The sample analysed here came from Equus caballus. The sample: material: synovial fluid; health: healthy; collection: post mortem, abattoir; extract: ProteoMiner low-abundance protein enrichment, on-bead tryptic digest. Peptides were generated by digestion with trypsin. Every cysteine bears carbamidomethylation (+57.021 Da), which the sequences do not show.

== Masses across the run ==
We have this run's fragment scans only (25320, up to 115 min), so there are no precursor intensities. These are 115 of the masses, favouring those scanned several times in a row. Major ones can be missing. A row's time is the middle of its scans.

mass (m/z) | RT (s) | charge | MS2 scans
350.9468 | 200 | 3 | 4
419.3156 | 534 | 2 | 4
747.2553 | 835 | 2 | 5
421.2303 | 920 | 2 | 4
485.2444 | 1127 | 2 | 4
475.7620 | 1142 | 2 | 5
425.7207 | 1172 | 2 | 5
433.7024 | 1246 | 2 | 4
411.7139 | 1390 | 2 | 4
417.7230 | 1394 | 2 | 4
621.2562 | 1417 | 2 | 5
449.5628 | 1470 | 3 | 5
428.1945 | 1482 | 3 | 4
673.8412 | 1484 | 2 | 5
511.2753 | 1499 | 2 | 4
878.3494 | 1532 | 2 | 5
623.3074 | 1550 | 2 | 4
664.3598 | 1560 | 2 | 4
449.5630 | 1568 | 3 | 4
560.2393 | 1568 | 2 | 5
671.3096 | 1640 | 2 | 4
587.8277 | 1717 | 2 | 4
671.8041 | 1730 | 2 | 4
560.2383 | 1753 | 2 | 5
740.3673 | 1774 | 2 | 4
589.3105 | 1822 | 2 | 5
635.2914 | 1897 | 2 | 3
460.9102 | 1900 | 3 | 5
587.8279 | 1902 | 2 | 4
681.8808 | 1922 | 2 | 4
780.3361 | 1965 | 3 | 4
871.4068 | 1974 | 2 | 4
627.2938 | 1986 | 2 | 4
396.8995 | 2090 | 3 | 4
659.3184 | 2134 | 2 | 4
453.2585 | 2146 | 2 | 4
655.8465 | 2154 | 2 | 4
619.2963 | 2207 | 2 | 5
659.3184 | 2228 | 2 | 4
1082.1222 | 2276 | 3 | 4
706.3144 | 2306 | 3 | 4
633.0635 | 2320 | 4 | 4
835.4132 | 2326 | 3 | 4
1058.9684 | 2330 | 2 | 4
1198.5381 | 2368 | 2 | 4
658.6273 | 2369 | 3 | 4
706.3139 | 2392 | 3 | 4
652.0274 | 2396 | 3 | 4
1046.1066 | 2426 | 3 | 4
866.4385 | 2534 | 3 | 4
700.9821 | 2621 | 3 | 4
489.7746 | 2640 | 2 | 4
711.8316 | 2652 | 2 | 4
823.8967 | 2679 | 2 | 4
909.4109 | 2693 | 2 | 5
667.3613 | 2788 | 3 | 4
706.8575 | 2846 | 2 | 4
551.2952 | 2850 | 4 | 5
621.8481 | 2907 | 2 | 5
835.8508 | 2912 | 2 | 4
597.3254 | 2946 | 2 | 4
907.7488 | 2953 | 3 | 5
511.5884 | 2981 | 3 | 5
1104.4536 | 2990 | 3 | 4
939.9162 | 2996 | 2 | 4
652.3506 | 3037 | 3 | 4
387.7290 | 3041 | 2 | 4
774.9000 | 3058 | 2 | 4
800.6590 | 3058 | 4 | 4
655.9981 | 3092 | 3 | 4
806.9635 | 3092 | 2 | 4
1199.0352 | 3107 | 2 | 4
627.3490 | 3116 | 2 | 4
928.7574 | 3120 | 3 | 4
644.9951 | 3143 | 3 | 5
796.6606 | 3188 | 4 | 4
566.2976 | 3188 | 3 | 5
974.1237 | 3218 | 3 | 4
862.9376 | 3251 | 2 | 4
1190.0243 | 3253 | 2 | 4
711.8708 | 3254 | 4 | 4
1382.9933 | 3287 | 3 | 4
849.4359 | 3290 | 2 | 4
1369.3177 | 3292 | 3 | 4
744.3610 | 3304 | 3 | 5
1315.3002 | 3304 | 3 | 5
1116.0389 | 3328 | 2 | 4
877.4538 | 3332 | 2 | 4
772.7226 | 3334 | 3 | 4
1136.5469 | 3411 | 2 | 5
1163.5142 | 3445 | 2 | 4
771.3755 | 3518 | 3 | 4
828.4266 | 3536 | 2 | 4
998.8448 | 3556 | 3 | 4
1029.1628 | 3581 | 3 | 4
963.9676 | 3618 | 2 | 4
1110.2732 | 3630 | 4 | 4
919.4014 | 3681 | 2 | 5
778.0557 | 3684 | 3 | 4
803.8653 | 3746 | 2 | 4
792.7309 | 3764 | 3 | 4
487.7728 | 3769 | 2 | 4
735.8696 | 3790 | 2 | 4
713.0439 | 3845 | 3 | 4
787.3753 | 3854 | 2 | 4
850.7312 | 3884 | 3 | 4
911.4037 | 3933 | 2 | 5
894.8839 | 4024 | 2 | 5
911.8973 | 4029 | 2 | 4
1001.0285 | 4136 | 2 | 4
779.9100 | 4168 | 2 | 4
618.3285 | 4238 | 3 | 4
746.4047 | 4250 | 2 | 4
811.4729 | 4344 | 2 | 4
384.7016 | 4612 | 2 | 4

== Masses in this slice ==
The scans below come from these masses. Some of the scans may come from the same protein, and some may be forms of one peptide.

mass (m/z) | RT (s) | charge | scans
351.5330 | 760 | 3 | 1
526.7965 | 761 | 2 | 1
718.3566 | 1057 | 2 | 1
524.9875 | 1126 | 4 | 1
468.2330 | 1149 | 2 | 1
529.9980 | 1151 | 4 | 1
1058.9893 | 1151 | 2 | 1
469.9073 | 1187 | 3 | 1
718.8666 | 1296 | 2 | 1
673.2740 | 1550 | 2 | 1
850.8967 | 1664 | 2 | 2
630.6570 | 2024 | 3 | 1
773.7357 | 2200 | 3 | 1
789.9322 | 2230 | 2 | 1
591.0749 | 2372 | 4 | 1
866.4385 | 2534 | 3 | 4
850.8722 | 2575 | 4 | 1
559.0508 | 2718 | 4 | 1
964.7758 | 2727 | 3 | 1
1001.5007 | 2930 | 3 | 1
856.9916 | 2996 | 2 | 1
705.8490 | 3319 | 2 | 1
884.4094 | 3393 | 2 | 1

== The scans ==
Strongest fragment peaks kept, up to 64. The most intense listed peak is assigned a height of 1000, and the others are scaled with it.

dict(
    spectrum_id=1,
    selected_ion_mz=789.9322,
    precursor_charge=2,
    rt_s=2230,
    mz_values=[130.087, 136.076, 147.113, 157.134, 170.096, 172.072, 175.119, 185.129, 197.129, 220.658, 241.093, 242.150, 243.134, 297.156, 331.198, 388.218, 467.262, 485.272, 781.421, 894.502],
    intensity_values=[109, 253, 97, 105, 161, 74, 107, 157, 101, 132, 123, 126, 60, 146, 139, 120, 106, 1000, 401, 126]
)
What each peak is:
m/z 147.113: y1 +K
m/z 331.198: y3 +PS
m/z 388.218: y4 +G
m/z 485.272: y5 +P
m/z 781.421: y8 +PAQ
m/z 894.502: y9 +L
m/z 185.129: b2 +LA
m/z 130.087: y1-17
m/z 467.262: y5-18
m/z 157.134: a2
m/z 172.072: int(NG)
m/z 243.134: int(LE)
m/z 297.156: int(PAQ)
Peptide: LANGSLELPAQPGPSK
ID confidence: 90%
From: non-specific serine/threonine protein kinase (STK10, F6YHJ7)

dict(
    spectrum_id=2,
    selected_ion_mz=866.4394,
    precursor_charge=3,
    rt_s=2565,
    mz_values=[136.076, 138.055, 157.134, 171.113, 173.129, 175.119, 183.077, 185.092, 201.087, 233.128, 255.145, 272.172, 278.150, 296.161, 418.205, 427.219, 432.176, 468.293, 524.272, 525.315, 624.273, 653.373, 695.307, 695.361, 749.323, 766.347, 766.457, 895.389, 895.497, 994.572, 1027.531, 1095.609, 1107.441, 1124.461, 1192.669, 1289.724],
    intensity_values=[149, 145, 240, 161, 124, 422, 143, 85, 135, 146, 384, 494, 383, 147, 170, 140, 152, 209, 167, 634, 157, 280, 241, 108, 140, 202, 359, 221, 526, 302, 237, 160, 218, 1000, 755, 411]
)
What each peak is:
m/z 175.119: y1 +R
m/z 272.172: y2 +P
m/z 468.293: y4 +PV
m/z 525.315: y5 +G
m/z 653.373: y6 +Q
m/z 766.457: y7 +L
m/z 895.497: y8 +E
m/z 994.572: y9 +V
m/z 1095.609: y10 +T
m/z 1192.669: y11 +P
m/z 1289.724: y12 +P
m/z 255.145: y2-17
m/z 157.134: a2
m/z 183.077: int(AE-18)
m/z 201.087: int(AE)
m/z 278.150: int(PPT-18)
m/z 296.161: int(PPT)
m/z 427.219: int(PTVE)
m/z 524.272: int(PPTVE)
m/z 624.273: int(PPNNSN)
Peptide: AIPPNNSNAAENDPPTVELQGPVPR
ID confidence: 90%
From: Coagulation factor XIII A chain (F13A1, F6UZI2)

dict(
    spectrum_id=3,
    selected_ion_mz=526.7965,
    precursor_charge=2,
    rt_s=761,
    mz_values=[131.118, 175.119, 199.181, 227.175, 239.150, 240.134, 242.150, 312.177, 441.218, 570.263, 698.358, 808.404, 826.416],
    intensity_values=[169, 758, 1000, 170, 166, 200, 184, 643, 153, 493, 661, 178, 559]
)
What each peak is:
m/z 175.119: y1 +R
m/z 312.177: y2 +H
m/z 441.218: y3 +E
m/z 570.263: y4 +E
m/z 698.358: y5 +K
m/z 826.416: y6 +Q
m/z 227.175: b2 +LL
m/z 808.404: y6-18
m/z 199.181: a2
m/z 242.150: int(LQ)
Peptide: LLQKEEHR
ID confidence: 99%
From: non-specific serine/threonine protein kinase (STK10, F6YHJ7)

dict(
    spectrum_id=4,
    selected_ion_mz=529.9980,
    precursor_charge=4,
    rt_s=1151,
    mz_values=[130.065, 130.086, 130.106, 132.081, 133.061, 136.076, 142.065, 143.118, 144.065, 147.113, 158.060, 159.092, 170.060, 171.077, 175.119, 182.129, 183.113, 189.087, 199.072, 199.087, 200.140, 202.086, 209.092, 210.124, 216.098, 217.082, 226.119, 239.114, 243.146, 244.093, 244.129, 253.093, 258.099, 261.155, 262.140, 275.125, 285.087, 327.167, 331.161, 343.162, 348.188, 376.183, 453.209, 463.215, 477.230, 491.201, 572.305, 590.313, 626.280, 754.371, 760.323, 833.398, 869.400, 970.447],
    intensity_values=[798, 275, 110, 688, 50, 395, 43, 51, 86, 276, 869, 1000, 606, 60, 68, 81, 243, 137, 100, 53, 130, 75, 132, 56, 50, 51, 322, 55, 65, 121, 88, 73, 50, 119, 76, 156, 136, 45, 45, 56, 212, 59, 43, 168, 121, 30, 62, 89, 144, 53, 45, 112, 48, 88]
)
What each peak is:
m/z 147.113: y1 +K
m/z 261.155: y2 +N
m/z 348.188: y3 +S
m/z 463.215: y4 +D
m/z 626.280: y5 +Y
m/z 754.371: y6 +K
m/z 869.400: y7 +D
m/z 970.447: y8 +T
m/z 130.086: y1-17
m/z 243.146: y2-18
m/z 244.129: y2-17
m/z 331.161: y3-17
m/z 491.201: int(DHHT)
m/z 136.076: immonium Y
m/z 159.092: immonium W
Peptide: WDTNKLDHHTDKYDSNK
ID confidence: 99%
From: Coagulation factor XIII A chain (F13A1, F6UZI2)
Looks chimeric with: QVDQLTNDK/2 at m/z 530.77, with y2 262.140, b3 343.162, y3 376.183, y4 477.230, y5 590.313, y7 833.398

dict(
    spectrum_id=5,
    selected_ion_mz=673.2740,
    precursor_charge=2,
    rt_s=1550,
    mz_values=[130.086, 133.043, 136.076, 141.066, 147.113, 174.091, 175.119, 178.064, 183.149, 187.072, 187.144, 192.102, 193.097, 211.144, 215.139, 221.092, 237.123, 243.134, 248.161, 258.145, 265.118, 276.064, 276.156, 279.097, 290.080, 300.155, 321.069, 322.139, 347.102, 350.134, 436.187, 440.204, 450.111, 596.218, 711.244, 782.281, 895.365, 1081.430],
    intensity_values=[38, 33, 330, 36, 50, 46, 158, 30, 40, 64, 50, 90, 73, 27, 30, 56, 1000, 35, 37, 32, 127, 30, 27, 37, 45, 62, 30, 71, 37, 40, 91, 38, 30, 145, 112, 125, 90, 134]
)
What each peak is:
m/z 147.113: y1 +K
m/z 276.156: y2 +E
m/z 436.187: y3 +C
m/z 596.218: y4 +C
m/z 711.244: y5 +D
m/z 782.281: y6 +A
m/z 895.365: y7 +L
m/z 1081.430: y9 +GE
m/z 265.118: b2 +TY
m/z 322.139: b3 +G
m/z 130.086: y1-17
m/z 258.145: y2-18
m/z 237.123: a2
m/z 187.072: int(GE)
m/z 193.097: int(YG-28)
m/z 215.139: int(EL-28)
m/z 221.092: int(YG)
m/z 243.134: int(EL)
m/z 276.064: int(DC)
m/z 290.080: int(CE)
m/z 300.155: int(GEL)
m/z 321.069: int(CC)
m/z 347.102: int(ADC)
m/z 350.134: int(YGE)
m/z 450.111: int(CCE)
m/z 133.043: immonium C(cam)
m/z 136.076: immonium Y
Peptide: TYGELADCCEK
ID confidence: 99%
From: Albumin (ALB, P35747)

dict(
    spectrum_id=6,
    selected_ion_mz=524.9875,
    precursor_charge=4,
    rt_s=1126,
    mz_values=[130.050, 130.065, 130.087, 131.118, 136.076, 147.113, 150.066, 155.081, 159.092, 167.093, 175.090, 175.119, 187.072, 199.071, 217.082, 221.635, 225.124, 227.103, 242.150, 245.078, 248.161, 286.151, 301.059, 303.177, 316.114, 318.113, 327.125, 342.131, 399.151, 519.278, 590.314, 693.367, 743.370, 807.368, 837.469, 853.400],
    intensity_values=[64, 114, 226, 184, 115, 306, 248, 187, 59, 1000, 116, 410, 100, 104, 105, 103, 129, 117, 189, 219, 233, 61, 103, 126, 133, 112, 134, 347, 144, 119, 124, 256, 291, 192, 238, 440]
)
What each peak is: no ion series assigned
Peptide: unidentified

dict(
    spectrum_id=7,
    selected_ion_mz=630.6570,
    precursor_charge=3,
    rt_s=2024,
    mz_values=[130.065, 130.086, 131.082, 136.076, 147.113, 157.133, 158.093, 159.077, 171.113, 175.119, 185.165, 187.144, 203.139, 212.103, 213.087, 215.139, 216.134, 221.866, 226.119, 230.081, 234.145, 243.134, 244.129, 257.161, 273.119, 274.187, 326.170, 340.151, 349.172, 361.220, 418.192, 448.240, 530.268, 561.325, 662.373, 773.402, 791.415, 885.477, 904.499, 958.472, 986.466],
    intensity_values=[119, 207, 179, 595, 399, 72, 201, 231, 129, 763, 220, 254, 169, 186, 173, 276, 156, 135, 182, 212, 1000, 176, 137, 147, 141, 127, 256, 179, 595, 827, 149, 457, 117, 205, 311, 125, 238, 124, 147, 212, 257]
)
What each peak is:
m/z 147.113: y1 +K
m/z 234.145: y2 +S
m/z 349.172: y3 +D
m/z 448.240: y4 +V
m/z 561.325: y5 +L
m/z 662.373: y6 +T
m/z 791.415: y7 +E
m/z 904.499: y8 +L
m/z 159.077: b2 +AS
m/z 530.268: b5 +QSR
m/z 986.466: b10
m/z 130.086: y1-17
m/z 216.134: y2-18
m/z 773.402: y7-18
m/z 131.082: a2
m/z 958.472: a10
m/z 187.144: int(TL-28)
m/z 212.103: int(PN)
m/z 215.139: int(TL)
m/z 243.134: int(LE)
Peptide: ASQSRPNSSALETLVDSK
ID confidence: 99%
From: non-specific serine/threonine protein kinase (STK10, F6YHJ7)

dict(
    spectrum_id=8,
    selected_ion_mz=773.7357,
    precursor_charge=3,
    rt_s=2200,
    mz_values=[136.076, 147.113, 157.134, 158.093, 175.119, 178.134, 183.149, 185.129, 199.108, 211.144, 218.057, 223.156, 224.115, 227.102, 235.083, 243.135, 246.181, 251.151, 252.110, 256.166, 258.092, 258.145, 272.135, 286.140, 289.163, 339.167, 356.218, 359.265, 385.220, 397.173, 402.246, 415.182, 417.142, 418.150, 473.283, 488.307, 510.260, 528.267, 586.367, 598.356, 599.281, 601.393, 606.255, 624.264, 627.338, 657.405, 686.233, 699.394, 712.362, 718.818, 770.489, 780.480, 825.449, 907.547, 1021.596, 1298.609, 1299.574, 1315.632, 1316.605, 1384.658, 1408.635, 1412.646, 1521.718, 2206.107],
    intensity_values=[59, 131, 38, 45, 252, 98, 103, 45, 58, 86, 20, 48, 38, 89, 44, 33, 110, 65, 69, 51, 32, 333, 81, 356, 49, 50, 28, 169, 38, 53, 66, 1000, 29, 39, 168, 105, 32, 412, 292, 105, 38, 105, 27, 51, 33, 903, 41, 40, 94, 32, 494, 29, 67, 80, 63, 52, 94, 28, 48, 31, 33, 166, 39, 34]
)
What each peak is:
m/z 175.119: y1 +R
m/z 289.163: y2 +N
m/z 402.246: y3 +L
m/z 473.283: y4 +A
m/z 586.367: y5 +L
m/z 657.405: y6 +A
m/z 770.489: y7 +L
m/z 907.547: y8 +H
m/z 1021.596: y9 +N
m/z 2206.107: y19
m/z 211.144: b2 +LP
m/z 712.362: b6
m/z 825.449: b7 +L
m/z 1298.609: b11
m/z 1412.646: b12 +N
m/z 158.093: y1-17
m/z 272.135: y2-17
m/z 385.220: y3-17
m/z 183.149: a2
m/z 1384.658: a12
m/z 157.134: int(LA-28)
m/z 185.129: int(LA)
m/z 199.108: int(PE-28)
m/z 223.156: int(HL-28)
m/z 224.115: int(NH-28)
m/z 227.102: int(PE)
m/z 251.151: int(HL)
m/z 252.110: int(NH)
m/z 256.166: int(ALA)
m/z 258.092: int(PC)
m/z 599.281: int(PESER)
Peptide: LPESERLPCSENHLALALNR
ID confidence: 99%
From: Albumin (ALB, P35747)

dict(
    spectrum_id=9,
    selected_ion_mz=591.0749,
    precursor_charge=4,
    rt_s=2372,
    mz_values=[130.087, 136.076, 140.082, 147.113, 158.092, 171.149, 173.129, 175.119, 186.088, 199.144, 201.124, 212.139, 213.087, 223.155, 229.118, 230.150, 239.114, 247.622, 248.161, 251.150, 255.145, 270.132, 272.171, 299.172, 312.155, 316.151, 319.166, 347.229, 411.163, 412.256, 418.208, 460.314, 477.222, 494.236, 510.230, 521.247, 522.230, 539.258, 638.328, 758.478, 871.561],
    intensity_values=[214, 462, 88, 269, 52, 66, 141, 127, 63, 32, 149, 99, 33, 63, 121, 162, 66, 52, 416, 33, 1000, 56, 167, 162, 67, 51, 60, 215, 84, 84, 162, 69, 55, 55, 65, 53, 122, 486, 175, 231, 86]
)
What each peak is:
m/z 147.113: y1 +K
m/z 248.161: y2 +T
m/z 347.229: y3 +V
m/z 460.314: y4 +I
m/z 758.478: y7 +GQL
m/z 871.561: y8 +I
m/z 539.258: b5
m/z 270.132: b5(2+)
m/z 638.328: b6 +V
m/z 418.208: b12(3+)
m/z 130.087: y1-17
m/z 230.150: y2-18
m/z 521.247: b5-18
m/z 522.230: b5-17
m/z 158.092: int(GQ-28)
m/z 171.149: int(VV-28)
m/z 173.129: int(TV-28)
m/z 186.088: int(GQ)
m/z 199.144: int(VV)
m/z 201.124: int(TV)
m/z 223.155: int(HI-28)
m/z 229.118: int(VE)
m/z 239.114: int(TH)
m/z 251.150: int(HI)
m/z 299.172: int(IGQ)
m/z 316.151: int(TVD)
m/z 411.163: int(DGTH)
m/z 412.256: int(IGQL)
Peptide: KDGTHVVETVDATHIGQLIVTK
ID confidence: 90%
From: Coagulation factor XIII A chain (F13A1, F6UZI2)

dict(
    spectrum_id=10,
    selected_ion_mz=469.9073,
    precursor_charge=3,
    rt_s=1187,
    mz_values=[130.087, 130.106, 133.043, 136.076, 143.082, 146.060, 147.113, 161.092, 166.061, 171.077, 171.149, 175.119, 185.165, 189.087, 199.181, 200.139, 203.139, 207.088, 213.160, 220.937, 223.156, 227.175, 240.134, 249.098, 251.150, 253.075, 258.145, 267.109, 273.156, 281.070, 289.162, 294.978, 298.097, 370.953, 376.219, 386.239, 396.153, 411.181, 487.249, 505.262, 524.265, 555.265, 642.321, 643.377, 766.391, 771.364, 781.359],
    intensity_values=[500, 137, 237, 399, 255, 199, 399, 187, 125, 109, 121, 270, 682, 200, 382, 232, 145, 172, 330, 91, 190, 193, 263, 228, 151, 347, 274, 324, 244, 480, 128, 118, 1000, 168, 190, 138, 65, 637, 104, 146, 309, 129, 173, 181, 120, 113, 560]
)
What each peak is:
m/z 147.113: y1 +K
m/z 376.219: y3 +TQ
m/z 505.262: y4 +E
m/z 642.321: y5 +H
m/z 771.364: y6 +E
m/z 298.097: b2 +CH
m/z 411.181: b3 +L
m/z 524.265: b4 +L
m/z 766.391: b6 +IE
m/z 130.087: y1-17
m/z 258.145: y2-17
m/z 487.249: y4-18
m/z 133.043: a1
m/z 396.153: int(EHE)
Peptide: CHLLIEHETQK
ID confidence: 99%
From: non-specific serine/threonine protein kinase (STK10, F6YHJ7)

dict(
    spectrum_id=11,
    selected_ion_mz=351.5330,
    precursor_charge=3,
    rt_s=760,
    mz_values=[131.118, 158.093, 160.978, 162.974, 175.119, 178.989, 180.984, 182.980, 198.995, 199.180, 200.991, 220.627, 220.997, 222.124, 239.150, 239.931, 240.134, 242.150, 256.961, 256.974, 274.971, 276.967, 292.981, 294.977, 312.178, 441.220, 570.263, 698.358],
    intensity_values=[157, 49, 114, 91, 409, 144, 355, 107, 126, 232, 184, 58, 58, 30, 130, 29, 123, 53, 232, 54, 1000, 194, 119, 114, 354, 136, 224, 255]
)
Same neutral mass as scan 3, in a different charge state and at about the same time. The peaks in common include scan 3's y1, y2, y3, y4 and y5.
What each peak is:
m/z 175.119: y1 +R
m/z 312.178: y2 +H
m/z 441.220: y3 +E
m/z 570.263: y4 +E
m/z 698.358: y5 +K
m/z 158.093: y1-17
m/z 199.180: a2
Peptide: LLQKEEHR
ID confidence: 99%
From: non-specific serine/threonine protein kinase (STK10, F6YHJ7)

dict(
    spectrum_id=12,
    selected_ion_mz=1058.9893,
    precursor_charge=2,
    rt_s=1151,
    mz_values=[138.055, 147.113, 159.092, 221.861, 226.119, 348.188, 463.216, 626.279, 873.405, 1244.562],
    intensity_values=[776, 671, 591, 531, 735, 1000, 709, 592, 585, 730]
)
The same neutral mass as scan 4, in a different charge state and at about the same time. Recurring here: scan 4's y1, y3, y4 and y5.
What each peak is:
m/z 147.113: y1 +K
m/z 348.188: y3 +SN
m/z 463.216: y4 +D
m/z 626.279: y5 +Y
m/z 1244.562: y10
m/z 873.405: b7
m/z 159.092: immonium W
Peptide: WDTNKLDHHTDKYDSNK
ID confidence: 90%
From: Coagulation factor XIII A chain (F13A1, F6UZI2)

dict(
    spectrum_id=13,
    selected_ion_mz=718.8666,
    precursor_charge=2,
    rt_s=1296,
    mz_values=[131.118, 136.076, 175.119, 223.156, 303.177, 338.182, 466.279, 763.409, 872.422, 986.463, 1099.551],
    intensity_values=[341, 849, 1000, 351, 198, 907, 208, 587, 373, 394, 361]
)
What each peak is:
m/z 175.119: y1 +R
m/z 303.177: y2 +Q
m/z 872.422: y9
m/z 986.463: y10 +N
m/z 1099.551: y11 +I
m/z 338.182: b3 +SLH
Peptide: SLHINGAGSPAEQR
ID confidence: 90%
From: non-specific serine/threonine protein kinase (STK10, F6YHJ7)

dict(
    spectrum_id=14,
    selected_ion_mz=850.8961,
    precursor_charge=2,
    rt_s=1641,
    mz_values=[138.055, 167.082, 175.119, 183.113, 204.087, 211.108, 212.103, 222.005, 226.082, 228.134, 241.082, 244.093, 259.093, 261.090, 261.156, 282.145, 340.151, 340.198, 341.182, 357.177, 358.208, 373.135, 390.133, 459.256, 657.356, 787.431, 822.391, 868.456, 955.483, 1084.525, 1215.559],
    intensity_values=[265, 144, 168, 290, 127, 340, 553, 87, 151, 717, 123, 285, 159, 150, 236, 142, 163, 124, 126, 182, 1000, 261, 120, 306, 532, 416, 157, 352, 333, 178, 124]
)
What each peak is:
m/z 261.156: y2 +NK
m/z 358.208: y3 +P
m/z 459.256: y4 +T
m/z 657.356: y6 +PT
m/z 868.456: y8 +PN
m/z 955.483: y9 +S
m/z 1084.525: y10 +E
m/z 1215.559: y11 +M
m/z 228.134: b2 +LN
m/z 357.177: b3 +E
m/z 340.198: y3-18
m/z 341.182: y3-17
m/z 211.108: b2-17
m/z 340.151: b3-17
m/z 212.103: int(PN)
m/z 226.082: int(NE-18)
m/z 241.082: int(EE-18)
m/z 244.093: int(NE)
m/z 259.093: int(EE)
m/z 261.090: int(EM)
m/z 373.135: int(NEE)
m/z 390.133: int(EEM)
Peptide: LNEEMESPNPTTPNK
ID confidence: 99%
From: non-specific serine/threonine protein kinase (STK10, F6YHJ7)

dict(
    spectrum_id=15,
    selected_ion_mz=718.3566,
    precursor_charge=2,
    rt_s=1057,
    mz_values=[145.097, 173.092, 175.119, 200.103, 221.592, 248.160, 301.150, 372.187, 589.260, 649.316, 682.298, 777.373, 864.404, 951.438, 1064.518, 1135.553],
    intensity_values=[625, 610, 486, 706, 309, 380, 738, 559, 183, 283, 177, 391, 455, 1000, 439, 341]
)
What each peak is:
m/z 248.160: y2 +TK
m/z 649.316: y6
m/z 777.373: y8 +GA
m/z 864.404: y9 +S
m/z 951.438: y10 +S
m/z 1064.518: y11 +L
m/z 1135.553: y12 +A
m/z 173.092: b2 +TA
m/z 301.150: b3 +Q
m/z 372.187: b4 +A
m/z 145.097: a2
m/z 200.103: int(AQ)
Peptide: TAQALSSGAGSQETK
ID confidence: 99%
From: Serine/threonine-protein kinase OSR1 (OXSR1, A0A9L0T0B6)

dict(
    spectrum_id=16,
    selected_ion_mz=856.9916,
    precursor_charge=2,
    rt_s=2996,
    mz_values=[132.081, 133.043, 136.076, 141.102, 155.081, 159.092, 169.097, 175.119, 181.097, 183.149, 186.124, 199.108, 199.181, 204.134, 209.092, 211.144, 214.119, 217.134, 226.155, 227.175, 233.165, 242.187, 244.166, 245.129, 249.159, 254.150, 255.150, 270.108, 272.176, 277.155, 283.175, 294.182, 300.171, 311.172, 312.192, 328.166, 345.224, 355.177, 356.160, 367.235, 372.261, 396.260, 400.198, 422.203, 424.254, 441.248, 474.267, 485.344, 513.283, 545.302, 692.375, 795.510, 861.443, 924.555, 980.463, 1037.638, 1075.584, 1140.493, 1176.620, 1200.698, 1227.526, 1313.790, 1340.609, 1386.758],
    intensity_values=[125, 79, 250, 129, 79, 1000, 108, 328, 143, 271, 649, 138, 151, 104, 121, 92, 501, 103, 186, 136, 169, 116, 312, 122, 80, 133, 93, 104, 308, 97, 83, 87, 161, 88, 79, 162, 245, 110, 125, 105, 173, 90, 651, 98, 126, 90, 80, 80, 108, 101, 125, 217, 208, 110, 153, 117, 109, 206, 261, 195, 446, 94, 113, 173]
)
What each peak is:
m/z 244.166: y2 +PK
m/z 372.261: y3 +K
m/z 485.344: y4 +I
m/z 795.510: y8
m/z 924.555: y9 +E
m/z 1037.638: y10 +L
m/z 1200.698: y11 +Y
m/z 1313.790: y12 +I
m/z 214.119: b2 +NV
m/z 400.198: b3 +W
m/z 513.283: b4 +I
m/z 226.155: y2-18
m/z 186.124: a2
m/z 254.150: int(PGV)
m/z 311.172: int(GPGV)
m/z 367.235: int(PGVI)
m/z 136.076: immonium Y
m/z 159.092: immonium W
Peptide: NVWIYLEGPGVIKPK
ID confidence: 99%
From: Coagulation factor XIII A chain (F13A1, F6UZI2)

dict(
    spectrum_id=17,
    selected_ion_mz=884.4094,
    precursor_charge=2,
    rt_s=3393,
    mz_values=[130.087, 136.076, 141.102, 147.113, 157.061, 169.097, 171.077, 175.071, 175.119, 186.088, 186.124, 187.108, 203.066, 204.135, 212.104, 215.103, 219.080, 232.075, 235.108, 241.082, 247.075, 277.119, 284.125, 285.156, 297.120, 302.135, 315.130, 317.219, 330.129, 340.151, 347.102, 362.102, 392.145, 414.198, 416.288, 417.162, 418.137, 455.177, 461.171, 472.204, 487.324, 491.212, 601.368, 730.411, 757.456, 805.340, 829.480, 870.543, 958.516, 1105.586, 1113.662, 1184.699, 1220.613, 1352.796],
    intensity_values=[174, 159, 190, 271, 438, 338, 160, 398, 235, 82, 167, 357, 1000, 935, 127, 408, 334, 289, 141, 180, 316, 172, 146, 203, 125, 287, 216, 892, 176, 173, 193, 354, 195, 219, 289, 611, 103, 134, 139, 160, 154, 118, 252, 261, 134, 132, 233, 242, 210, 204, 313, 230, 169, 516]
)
What each peak is:
m/z 147.113: y1 +K
m/z 204.135: y2 +G
m/z 317.219: y3 +L
m/z 416.288: y4 +V
m/z 487.324: y5 +A
m/z 601.368: y6 +N
m/z 730.411: y7 +E
m/z 829.480: y8 +V
m/z 958.516: y9 +E
m/z 1105.586: y10 +F
m/z 1220.613: y11 +D
m/z 203.066: b2 +SD
m/z 302.135: b3 +V
m/z 417.162: b4 +D
m/z 130.087: y1-17
m/z 186.124: y2-18
m/z 187.108: y2-17
m/z 284.125: b3-18
m/z 175.071: a2
m/z 186.088: int(NA)
m/z 215.103: int(DV)
m/z 219.080: int(DM-28)
m/z 247.075: int(DM)
m/z 277.119: int(FE)
m/z 285.156: int(NAV)
m/z 297.120: int(ENA-18)
m/z 315.130: int(ENA)
m/z 330.129: int(DVD)
m/z 362.102: int(DMD)
m/z 392.145: int(DFE)
m/z 414.198: int(VENA)
m/z 461.171: int(DVDM)
m/z 472.204: int(EVEN)
m/z 491.212: int(DFEV)
Peptide: SDVDMDFEVENAVLGK
ID confidence: 99%
From: Coagulation factor XIII A chain (F13A1, F6UZI2)

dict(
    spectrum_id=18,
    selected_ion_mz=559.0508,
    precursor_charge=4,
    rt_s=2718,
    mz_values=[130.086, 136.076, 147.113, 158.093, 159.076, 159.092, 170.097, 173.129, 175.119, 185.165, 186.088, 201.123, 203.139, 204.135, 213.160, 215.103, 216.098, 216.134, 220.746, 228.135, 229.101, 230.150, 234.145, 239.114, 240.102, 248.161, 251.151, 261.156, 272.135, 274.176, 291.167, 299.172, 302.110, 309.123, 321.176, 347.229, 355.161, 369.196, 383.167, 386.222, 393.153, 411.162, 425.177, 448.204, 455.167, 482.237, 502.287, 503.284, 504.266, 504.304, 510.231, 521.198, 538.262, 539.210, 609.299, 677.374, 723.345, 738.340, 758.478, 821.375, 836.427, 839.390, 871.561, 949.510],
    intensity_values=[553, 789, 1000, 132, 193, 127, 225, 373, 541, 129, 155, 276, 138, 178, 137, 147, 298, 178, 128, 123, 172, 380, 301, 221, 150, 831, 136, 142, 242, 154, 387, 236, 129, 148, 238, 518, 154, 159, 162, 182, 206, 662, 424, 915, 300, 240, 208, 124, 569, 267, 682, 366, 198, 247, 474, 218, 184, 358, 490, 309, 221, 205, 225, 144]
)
Relative to scan 9, the neutral mass is about 128.10 Da lighter. The peaks in common include that scan's y1, y2, y3, y7 and y8. Shifted by that mass: that scan's b5 to 411.162 (b4 here), b6 to 510.231 (b5 here).
What each peak is:
m/z 147.113: y1 +K
m/z 248.161: y2 +T
m/z 347.229: y3 +V
m/z 758.478: y7
m/z 871.561: y8 +I
m/z 411.162: b4
m/z 510.231: b5 +V
m/z 609.299: b6 +V
m/z 738.340: b7 +E
m/z 839.390: b8 +T
m/z 130.086: y1-17
m/z 230.150: y2-18
m/z 393.153: b4-18
m/z 821.375: b8-18
m/z 383.167: a4
m/z 482.237: a5
m/z 299.172: int(IGQ)
m/z 425.177: int(DATH)
Peptide: DGTHVVETVDATHIGQLIVTK
ID confidence: 99%
From: Coagulation factor XIII A chain (F13A1, F6UZI2)

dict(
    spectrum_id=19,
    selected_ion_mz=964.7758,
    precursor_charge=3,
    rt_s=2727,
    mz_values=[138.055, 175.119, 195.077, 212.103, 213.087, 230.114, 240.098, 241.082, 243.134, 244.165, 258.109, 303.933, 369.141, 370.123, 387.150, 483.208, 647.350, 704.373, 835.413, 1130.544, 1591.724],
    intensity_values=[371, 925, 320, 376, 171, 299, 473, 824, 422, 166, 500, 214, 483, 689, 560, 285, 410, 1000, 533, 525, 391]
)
What each peak is:
m/z 175.119: y1 +R
m/z 647.350: y5
m/z 704.373: y6 +G
m/z 835.413: y7 +M
m/z 1130.544: y10 +GTH
m/z 1591.724: y15
m/z 258.109: b2 +QE
m/z 387.150: b3 +E
m/z 240.098: b2-18
m/z 241.082: b2-17
m/z 369.141: b3-18
m/z 370.123: b3-17
m/z 483.208: b4-17
m/z 230.114: a2
m/z 243.134: int(EL)
Peptide: QEELESTEAGVQGGAFEGTHMGPFVER
ID confidence: 90%
From: EH domain containing 2 (EHD2, A0A9L0RQ67)

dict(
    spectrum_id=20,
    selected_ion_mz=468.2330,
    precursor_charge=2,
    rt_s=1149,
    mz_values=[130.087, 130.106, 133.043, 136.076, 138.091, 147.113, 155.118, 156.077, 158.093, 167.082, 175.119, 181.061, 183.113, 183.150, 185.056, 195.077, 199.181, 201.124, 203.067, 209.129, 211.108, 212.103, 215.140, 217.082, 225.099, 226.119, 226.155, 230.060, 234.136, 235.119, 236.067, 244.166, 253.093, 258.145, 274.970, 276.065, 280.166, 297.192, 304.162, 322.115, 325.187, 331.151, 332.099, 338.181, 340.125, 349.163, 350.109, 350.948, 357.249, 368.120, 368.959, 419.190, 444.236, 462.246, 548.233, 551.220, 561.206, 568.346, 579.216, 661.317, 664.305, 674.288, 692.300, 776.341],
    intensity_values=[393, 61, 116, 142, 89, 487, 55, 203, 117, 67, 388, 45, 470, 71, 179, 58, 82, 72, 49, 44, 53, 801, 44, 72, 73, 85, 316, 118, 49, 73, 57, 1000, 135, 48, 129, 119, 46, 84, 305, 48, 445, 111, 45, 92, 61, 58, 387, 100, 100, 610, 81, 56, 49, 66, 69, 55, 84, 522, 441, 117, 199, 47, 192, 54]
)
What each peak is:
m/z 147.113: y1 +K
m/z 244.166: y2 +P
m/z 357.249: y3 +L
m/z 568.346: y5 +PN
m/z 368.120: b3 +DDH
m/z 579.216: b5 +PN
m/z 692.300: b6 +L
m/z 130.087: y1-17
m/z 226.155: y2-18
m/z 350.109: b3-18
m/z 561.206: b5-18
m/z 674.288: b6-18
m/z 203.067: a2
m/z 340.125: a3
m/z 551.220: a5
m/z 664.305: a6
m/z 212.103: int(PN)
m/z 225.099: int(DH-28)
m/z 235.119: int(HP)
m/z 253.093: int(DH)
m/z 325.187: int(PNL)
m/z 349.163: int(HPN)
m/z 462.246: int(HPNL)
Peptide: DDHPNLPK
ID confidence: 95%
From: Albumin (ALB, P35747)
Looks chimeric with: CDLEDER/2 at m/z 468.69, with y1 175.119, b2 276.065, y2 304.162, y3 419.190, y4 548.233, y5 661.317, y6 776.341

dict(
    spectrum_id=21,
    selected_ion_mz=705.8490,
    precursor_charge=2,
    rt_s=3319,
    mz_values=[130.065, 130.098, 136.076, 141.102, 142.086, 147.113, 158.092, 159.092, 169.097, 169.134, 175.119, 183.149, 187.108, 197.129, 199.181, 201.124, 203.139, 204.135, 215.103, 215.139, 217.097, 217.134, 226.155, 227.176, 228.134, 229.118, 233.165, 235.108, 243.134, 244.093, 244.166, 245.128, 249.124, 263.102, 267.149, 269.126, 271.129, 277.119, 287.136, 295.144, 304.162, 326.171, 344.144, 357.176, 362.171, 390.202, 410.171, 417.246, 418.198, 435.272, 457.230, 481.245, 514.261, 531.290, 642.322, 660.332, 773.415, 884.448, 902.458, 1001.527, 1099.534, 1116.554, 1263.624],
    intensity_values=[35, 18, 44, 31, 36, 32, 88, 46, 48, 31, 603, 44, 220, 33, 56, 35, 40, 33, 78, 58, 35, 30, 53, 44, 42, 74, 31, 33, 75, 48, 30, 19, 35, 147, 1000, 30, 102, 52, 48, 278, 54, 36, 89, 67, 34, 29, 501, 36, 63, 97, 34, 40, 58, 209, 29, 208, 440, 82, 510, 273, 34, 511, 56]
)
What each peak is:
m/z 175.119: y1 +R
m/z 304.162: y2 +E
m/z 417.246: y3 +L
m/z 531.290: y4 +N
m/z 660.332: y5 +E
m/z 773.415: y6 +L
m/z 902.458: y7 +E
m/z 1001.527: y8 +V
m/z 1116.554: y9 +D
m/z 1263.624: y10 +F
m/z 295.144: b2 +FF
m/z 410.171: b3 +D
m/z 158.092: y1-17
m/z 287.136: y2-17
m/z 514.261: y4-17
m/z 642.322: y5-18
m/z 884.448: y7-18
m/z 1099.534: y9-17
m/z 267.149: a2
m/z 187.108: int(DV-28)
m/z 201.124: int(VE-28)
m/z 215.103: int(DV)
m/z 215.139: int(EL-28)
m/z 228.134: int(NL)
m/z 229.118: int(VE)
m/z 235.108: int(FD-28)
m/z 243.134: int(EL)
m/z 244.093: int(EN)
m/z 263.102: int(FD)
m/z 344.144: int(DVE)
m/z 357.176: int(LEN)
m/z 362.171: int(FDV)
m/z 457.230: int(DVEL)
Peptide: FFDVELENLER
ID confidence: 99%
From: non-specific serine/threonine protein kinase (STK10, F6YHJ7)

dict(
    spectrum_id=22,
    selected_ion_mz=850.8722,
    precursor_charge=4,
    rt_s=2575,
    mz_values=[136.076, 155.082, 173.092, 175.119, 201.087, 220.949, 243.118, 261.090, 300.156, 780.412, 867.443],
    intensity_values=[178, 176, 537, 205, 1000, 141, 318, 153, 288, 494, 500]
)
What each peak is:
m/z 175.119: y1 +R
m/z 780.412: y7
m/z 867.443: y8 +S
m/z 201.087: b2 +AE
m/z 300.156: b3 +V
m/z 173.092: a2
m/z 261.090: int(ME)
Peptide: AEVMEEIEDGRDEGEEEDSVDAVSPLGNHSR
ID confidence: 60%
From: non-specific serine/threonine protein kinase (STK10, F6YHJ7), if the peptide is right

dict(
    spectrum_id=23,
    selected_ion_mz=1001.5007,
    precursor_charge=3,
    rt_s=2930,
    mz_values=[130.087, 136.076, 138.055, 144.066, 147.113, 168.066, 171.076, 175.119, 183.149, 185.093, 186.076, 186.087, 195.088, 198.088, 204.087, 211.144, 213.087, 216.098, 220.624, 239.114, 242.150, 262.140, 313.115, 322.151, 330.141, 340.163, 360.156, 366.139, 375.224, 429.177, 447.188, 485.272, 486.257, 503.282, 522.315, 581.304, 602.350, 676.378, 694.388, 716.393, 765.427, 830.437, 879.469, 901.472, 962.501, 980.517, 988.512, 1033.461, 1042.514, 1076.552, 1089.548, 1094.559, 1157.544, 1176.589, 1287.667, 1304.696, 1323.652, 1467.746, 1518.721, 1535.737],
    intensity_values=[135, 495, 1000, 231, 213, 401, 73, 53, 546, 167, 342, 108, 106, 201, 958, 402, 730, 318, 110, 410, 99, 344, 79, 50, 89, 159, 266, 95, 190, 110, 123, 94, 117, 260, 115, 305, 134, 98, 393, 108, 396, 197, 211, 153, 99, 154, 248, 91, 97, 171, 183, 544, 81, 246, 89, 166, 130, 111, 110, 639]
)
What each peak is:
m/z 147.113: y1 +K
m/z 262.140: y2 +D
m/z 375.224: y3 +I
m/z 503.282: y4 +Q
m/z 602.350: y5 +V
m/z 716.393: y6 +N
m/z 830.437: y7 +N
m/z 901.472: y8 +A
m/z 988.512: y9 +S
m/z 1089.548: y10 +T
m/z 1176.589: y11 +S
m/z 1323.652: y12 +F
m/z 1535.737: y14 +PD
m/z 239.114: b2 +TH
m/z 340.163: b3 +T
m/z 581.304: b5 +LQ
m/z 694.388: b6 +L
m/z 765.427: b7 +A
m/z 879.469: b8 +N
m/z 980.517: b9 +T
m/z 1094.559: b10 +N
m/z 1304.696: b12 +PL
m/z 1467.746: b13 +Y
m/z 130.087: y1-17
m/z 485.272: y4-18
m/z 486.257: y4-17
m/z 322.151: b3-18
m/z 676.378: b6-18
m/z 962.501: b9-18
m/z 1076.552: b10-18
m/z 1287.667: b12-17
m/z 1042.514: b19-18(2+)
m/z 183.149: int(PL-28)
m/z 185.093: int(PD-28)
m/z 186.087: int(AN)
m/z 198.088: int(NT-18)
m/z 211.144: int(PL)
m/z 213.087: int(PD)
m/z 216.098: int(NT)
m/z 242.150: int(LQ)
m/z 330.141: int(NTN)
m/z 360.156: int(PDF)
m/z 447.188: int(PDFS)
m/z 136.076: immonium Y
Peptide: THTLQLANTNPLYPDFSTSANNVQIDK
ID confidence: 99%
From: N-acetylgalactosamine kinase (GALK2, A0A9L0S2F7)

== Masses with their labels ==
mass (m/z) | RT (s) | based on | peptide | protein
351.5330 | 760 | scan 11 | LLQKEEHR | STK10
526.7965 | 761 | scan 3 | LLQKEEHR | STK10
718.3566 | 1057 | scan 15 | TAQALSSGAGSQETK | OXSR1
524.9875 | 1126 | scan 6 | unassigned | -
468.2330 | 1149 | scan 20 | DDHPNLPK | ALB
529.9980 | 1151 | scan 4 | WDTNKLDHHTDKYDSNK | F13A1
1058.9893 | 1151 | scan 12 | WDTNKLDHHTDKYDSNK | F13A1
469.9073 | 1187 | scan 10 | CHLLIEHETQK | STK10
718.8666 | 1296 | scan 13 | SLHINGAGSPAEQR | STK10
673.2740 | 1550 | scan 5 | TYGELADCCEK | ALB
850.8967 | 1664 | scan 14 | LNEEMESPNPTTPNK | STK10
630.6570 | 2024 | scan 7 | ASQSRPNSSALETLVDSK | STK10
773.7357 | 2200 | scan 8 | LPESERLPCSENHLALALNR | ALB
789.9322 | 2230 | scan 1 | LANGSLELPAQPGPSK | STK10
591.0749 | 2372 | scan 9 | KDGTHVVETVDATHIGQLIVTK | F13A1
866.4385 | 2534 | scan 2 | AIPPNNSNAAENDPPTVELQGPVPR | F13A1
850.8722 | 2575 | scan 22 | AEVMEEIEDGRDEGEEEDSVDAVSPLGNHSR (uncertain) | STK10, if the peptide is right
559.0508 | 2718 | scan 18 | DGTHVVETVDATHIGQLIVTK | F13A1
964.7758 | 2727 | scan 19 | QEELESTEAGVQGGAFEGTHMGPFVER | EHD2
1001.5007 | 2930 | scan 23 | THTLQLANTNPLYPDFSTSANNVQIDK | GALK2
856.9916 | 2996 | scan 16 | NVWIYLEGPGVIKPK | F13A1
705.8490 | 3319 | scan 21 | FFDVELENLER | STK10
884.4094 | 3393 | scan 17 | SDVDMDFEVENAVLGK | F13A1

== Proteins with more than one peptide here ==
- Scans 1, 3, 7, 10, 11, 13, 14 and 21: 7 peptides of non-specific serine/threonine protein kinase (STK10, F6YHJ7). These scans cover residues 661-694, 783-790, 820-830, 1036-1049, 1100-1110 and 1153-1167 of its 1180 residues. Scan 22 may belong here too.
- Scans 2, 4, 9, 12, 16, 17 and 18: 6 peptides of Coagulation factor XIII A chain (F13A1, F6UZI2). These scans cover residues 14-38, 58-74, 447-468, 517-532 and 663-677 of its 732 residues.
- Scans 5, 8 and 20: 3 peptides of Albumin (ALB, P35747). These scans cover residues 107-117, 131-138 and 463-482 of its 607 residues.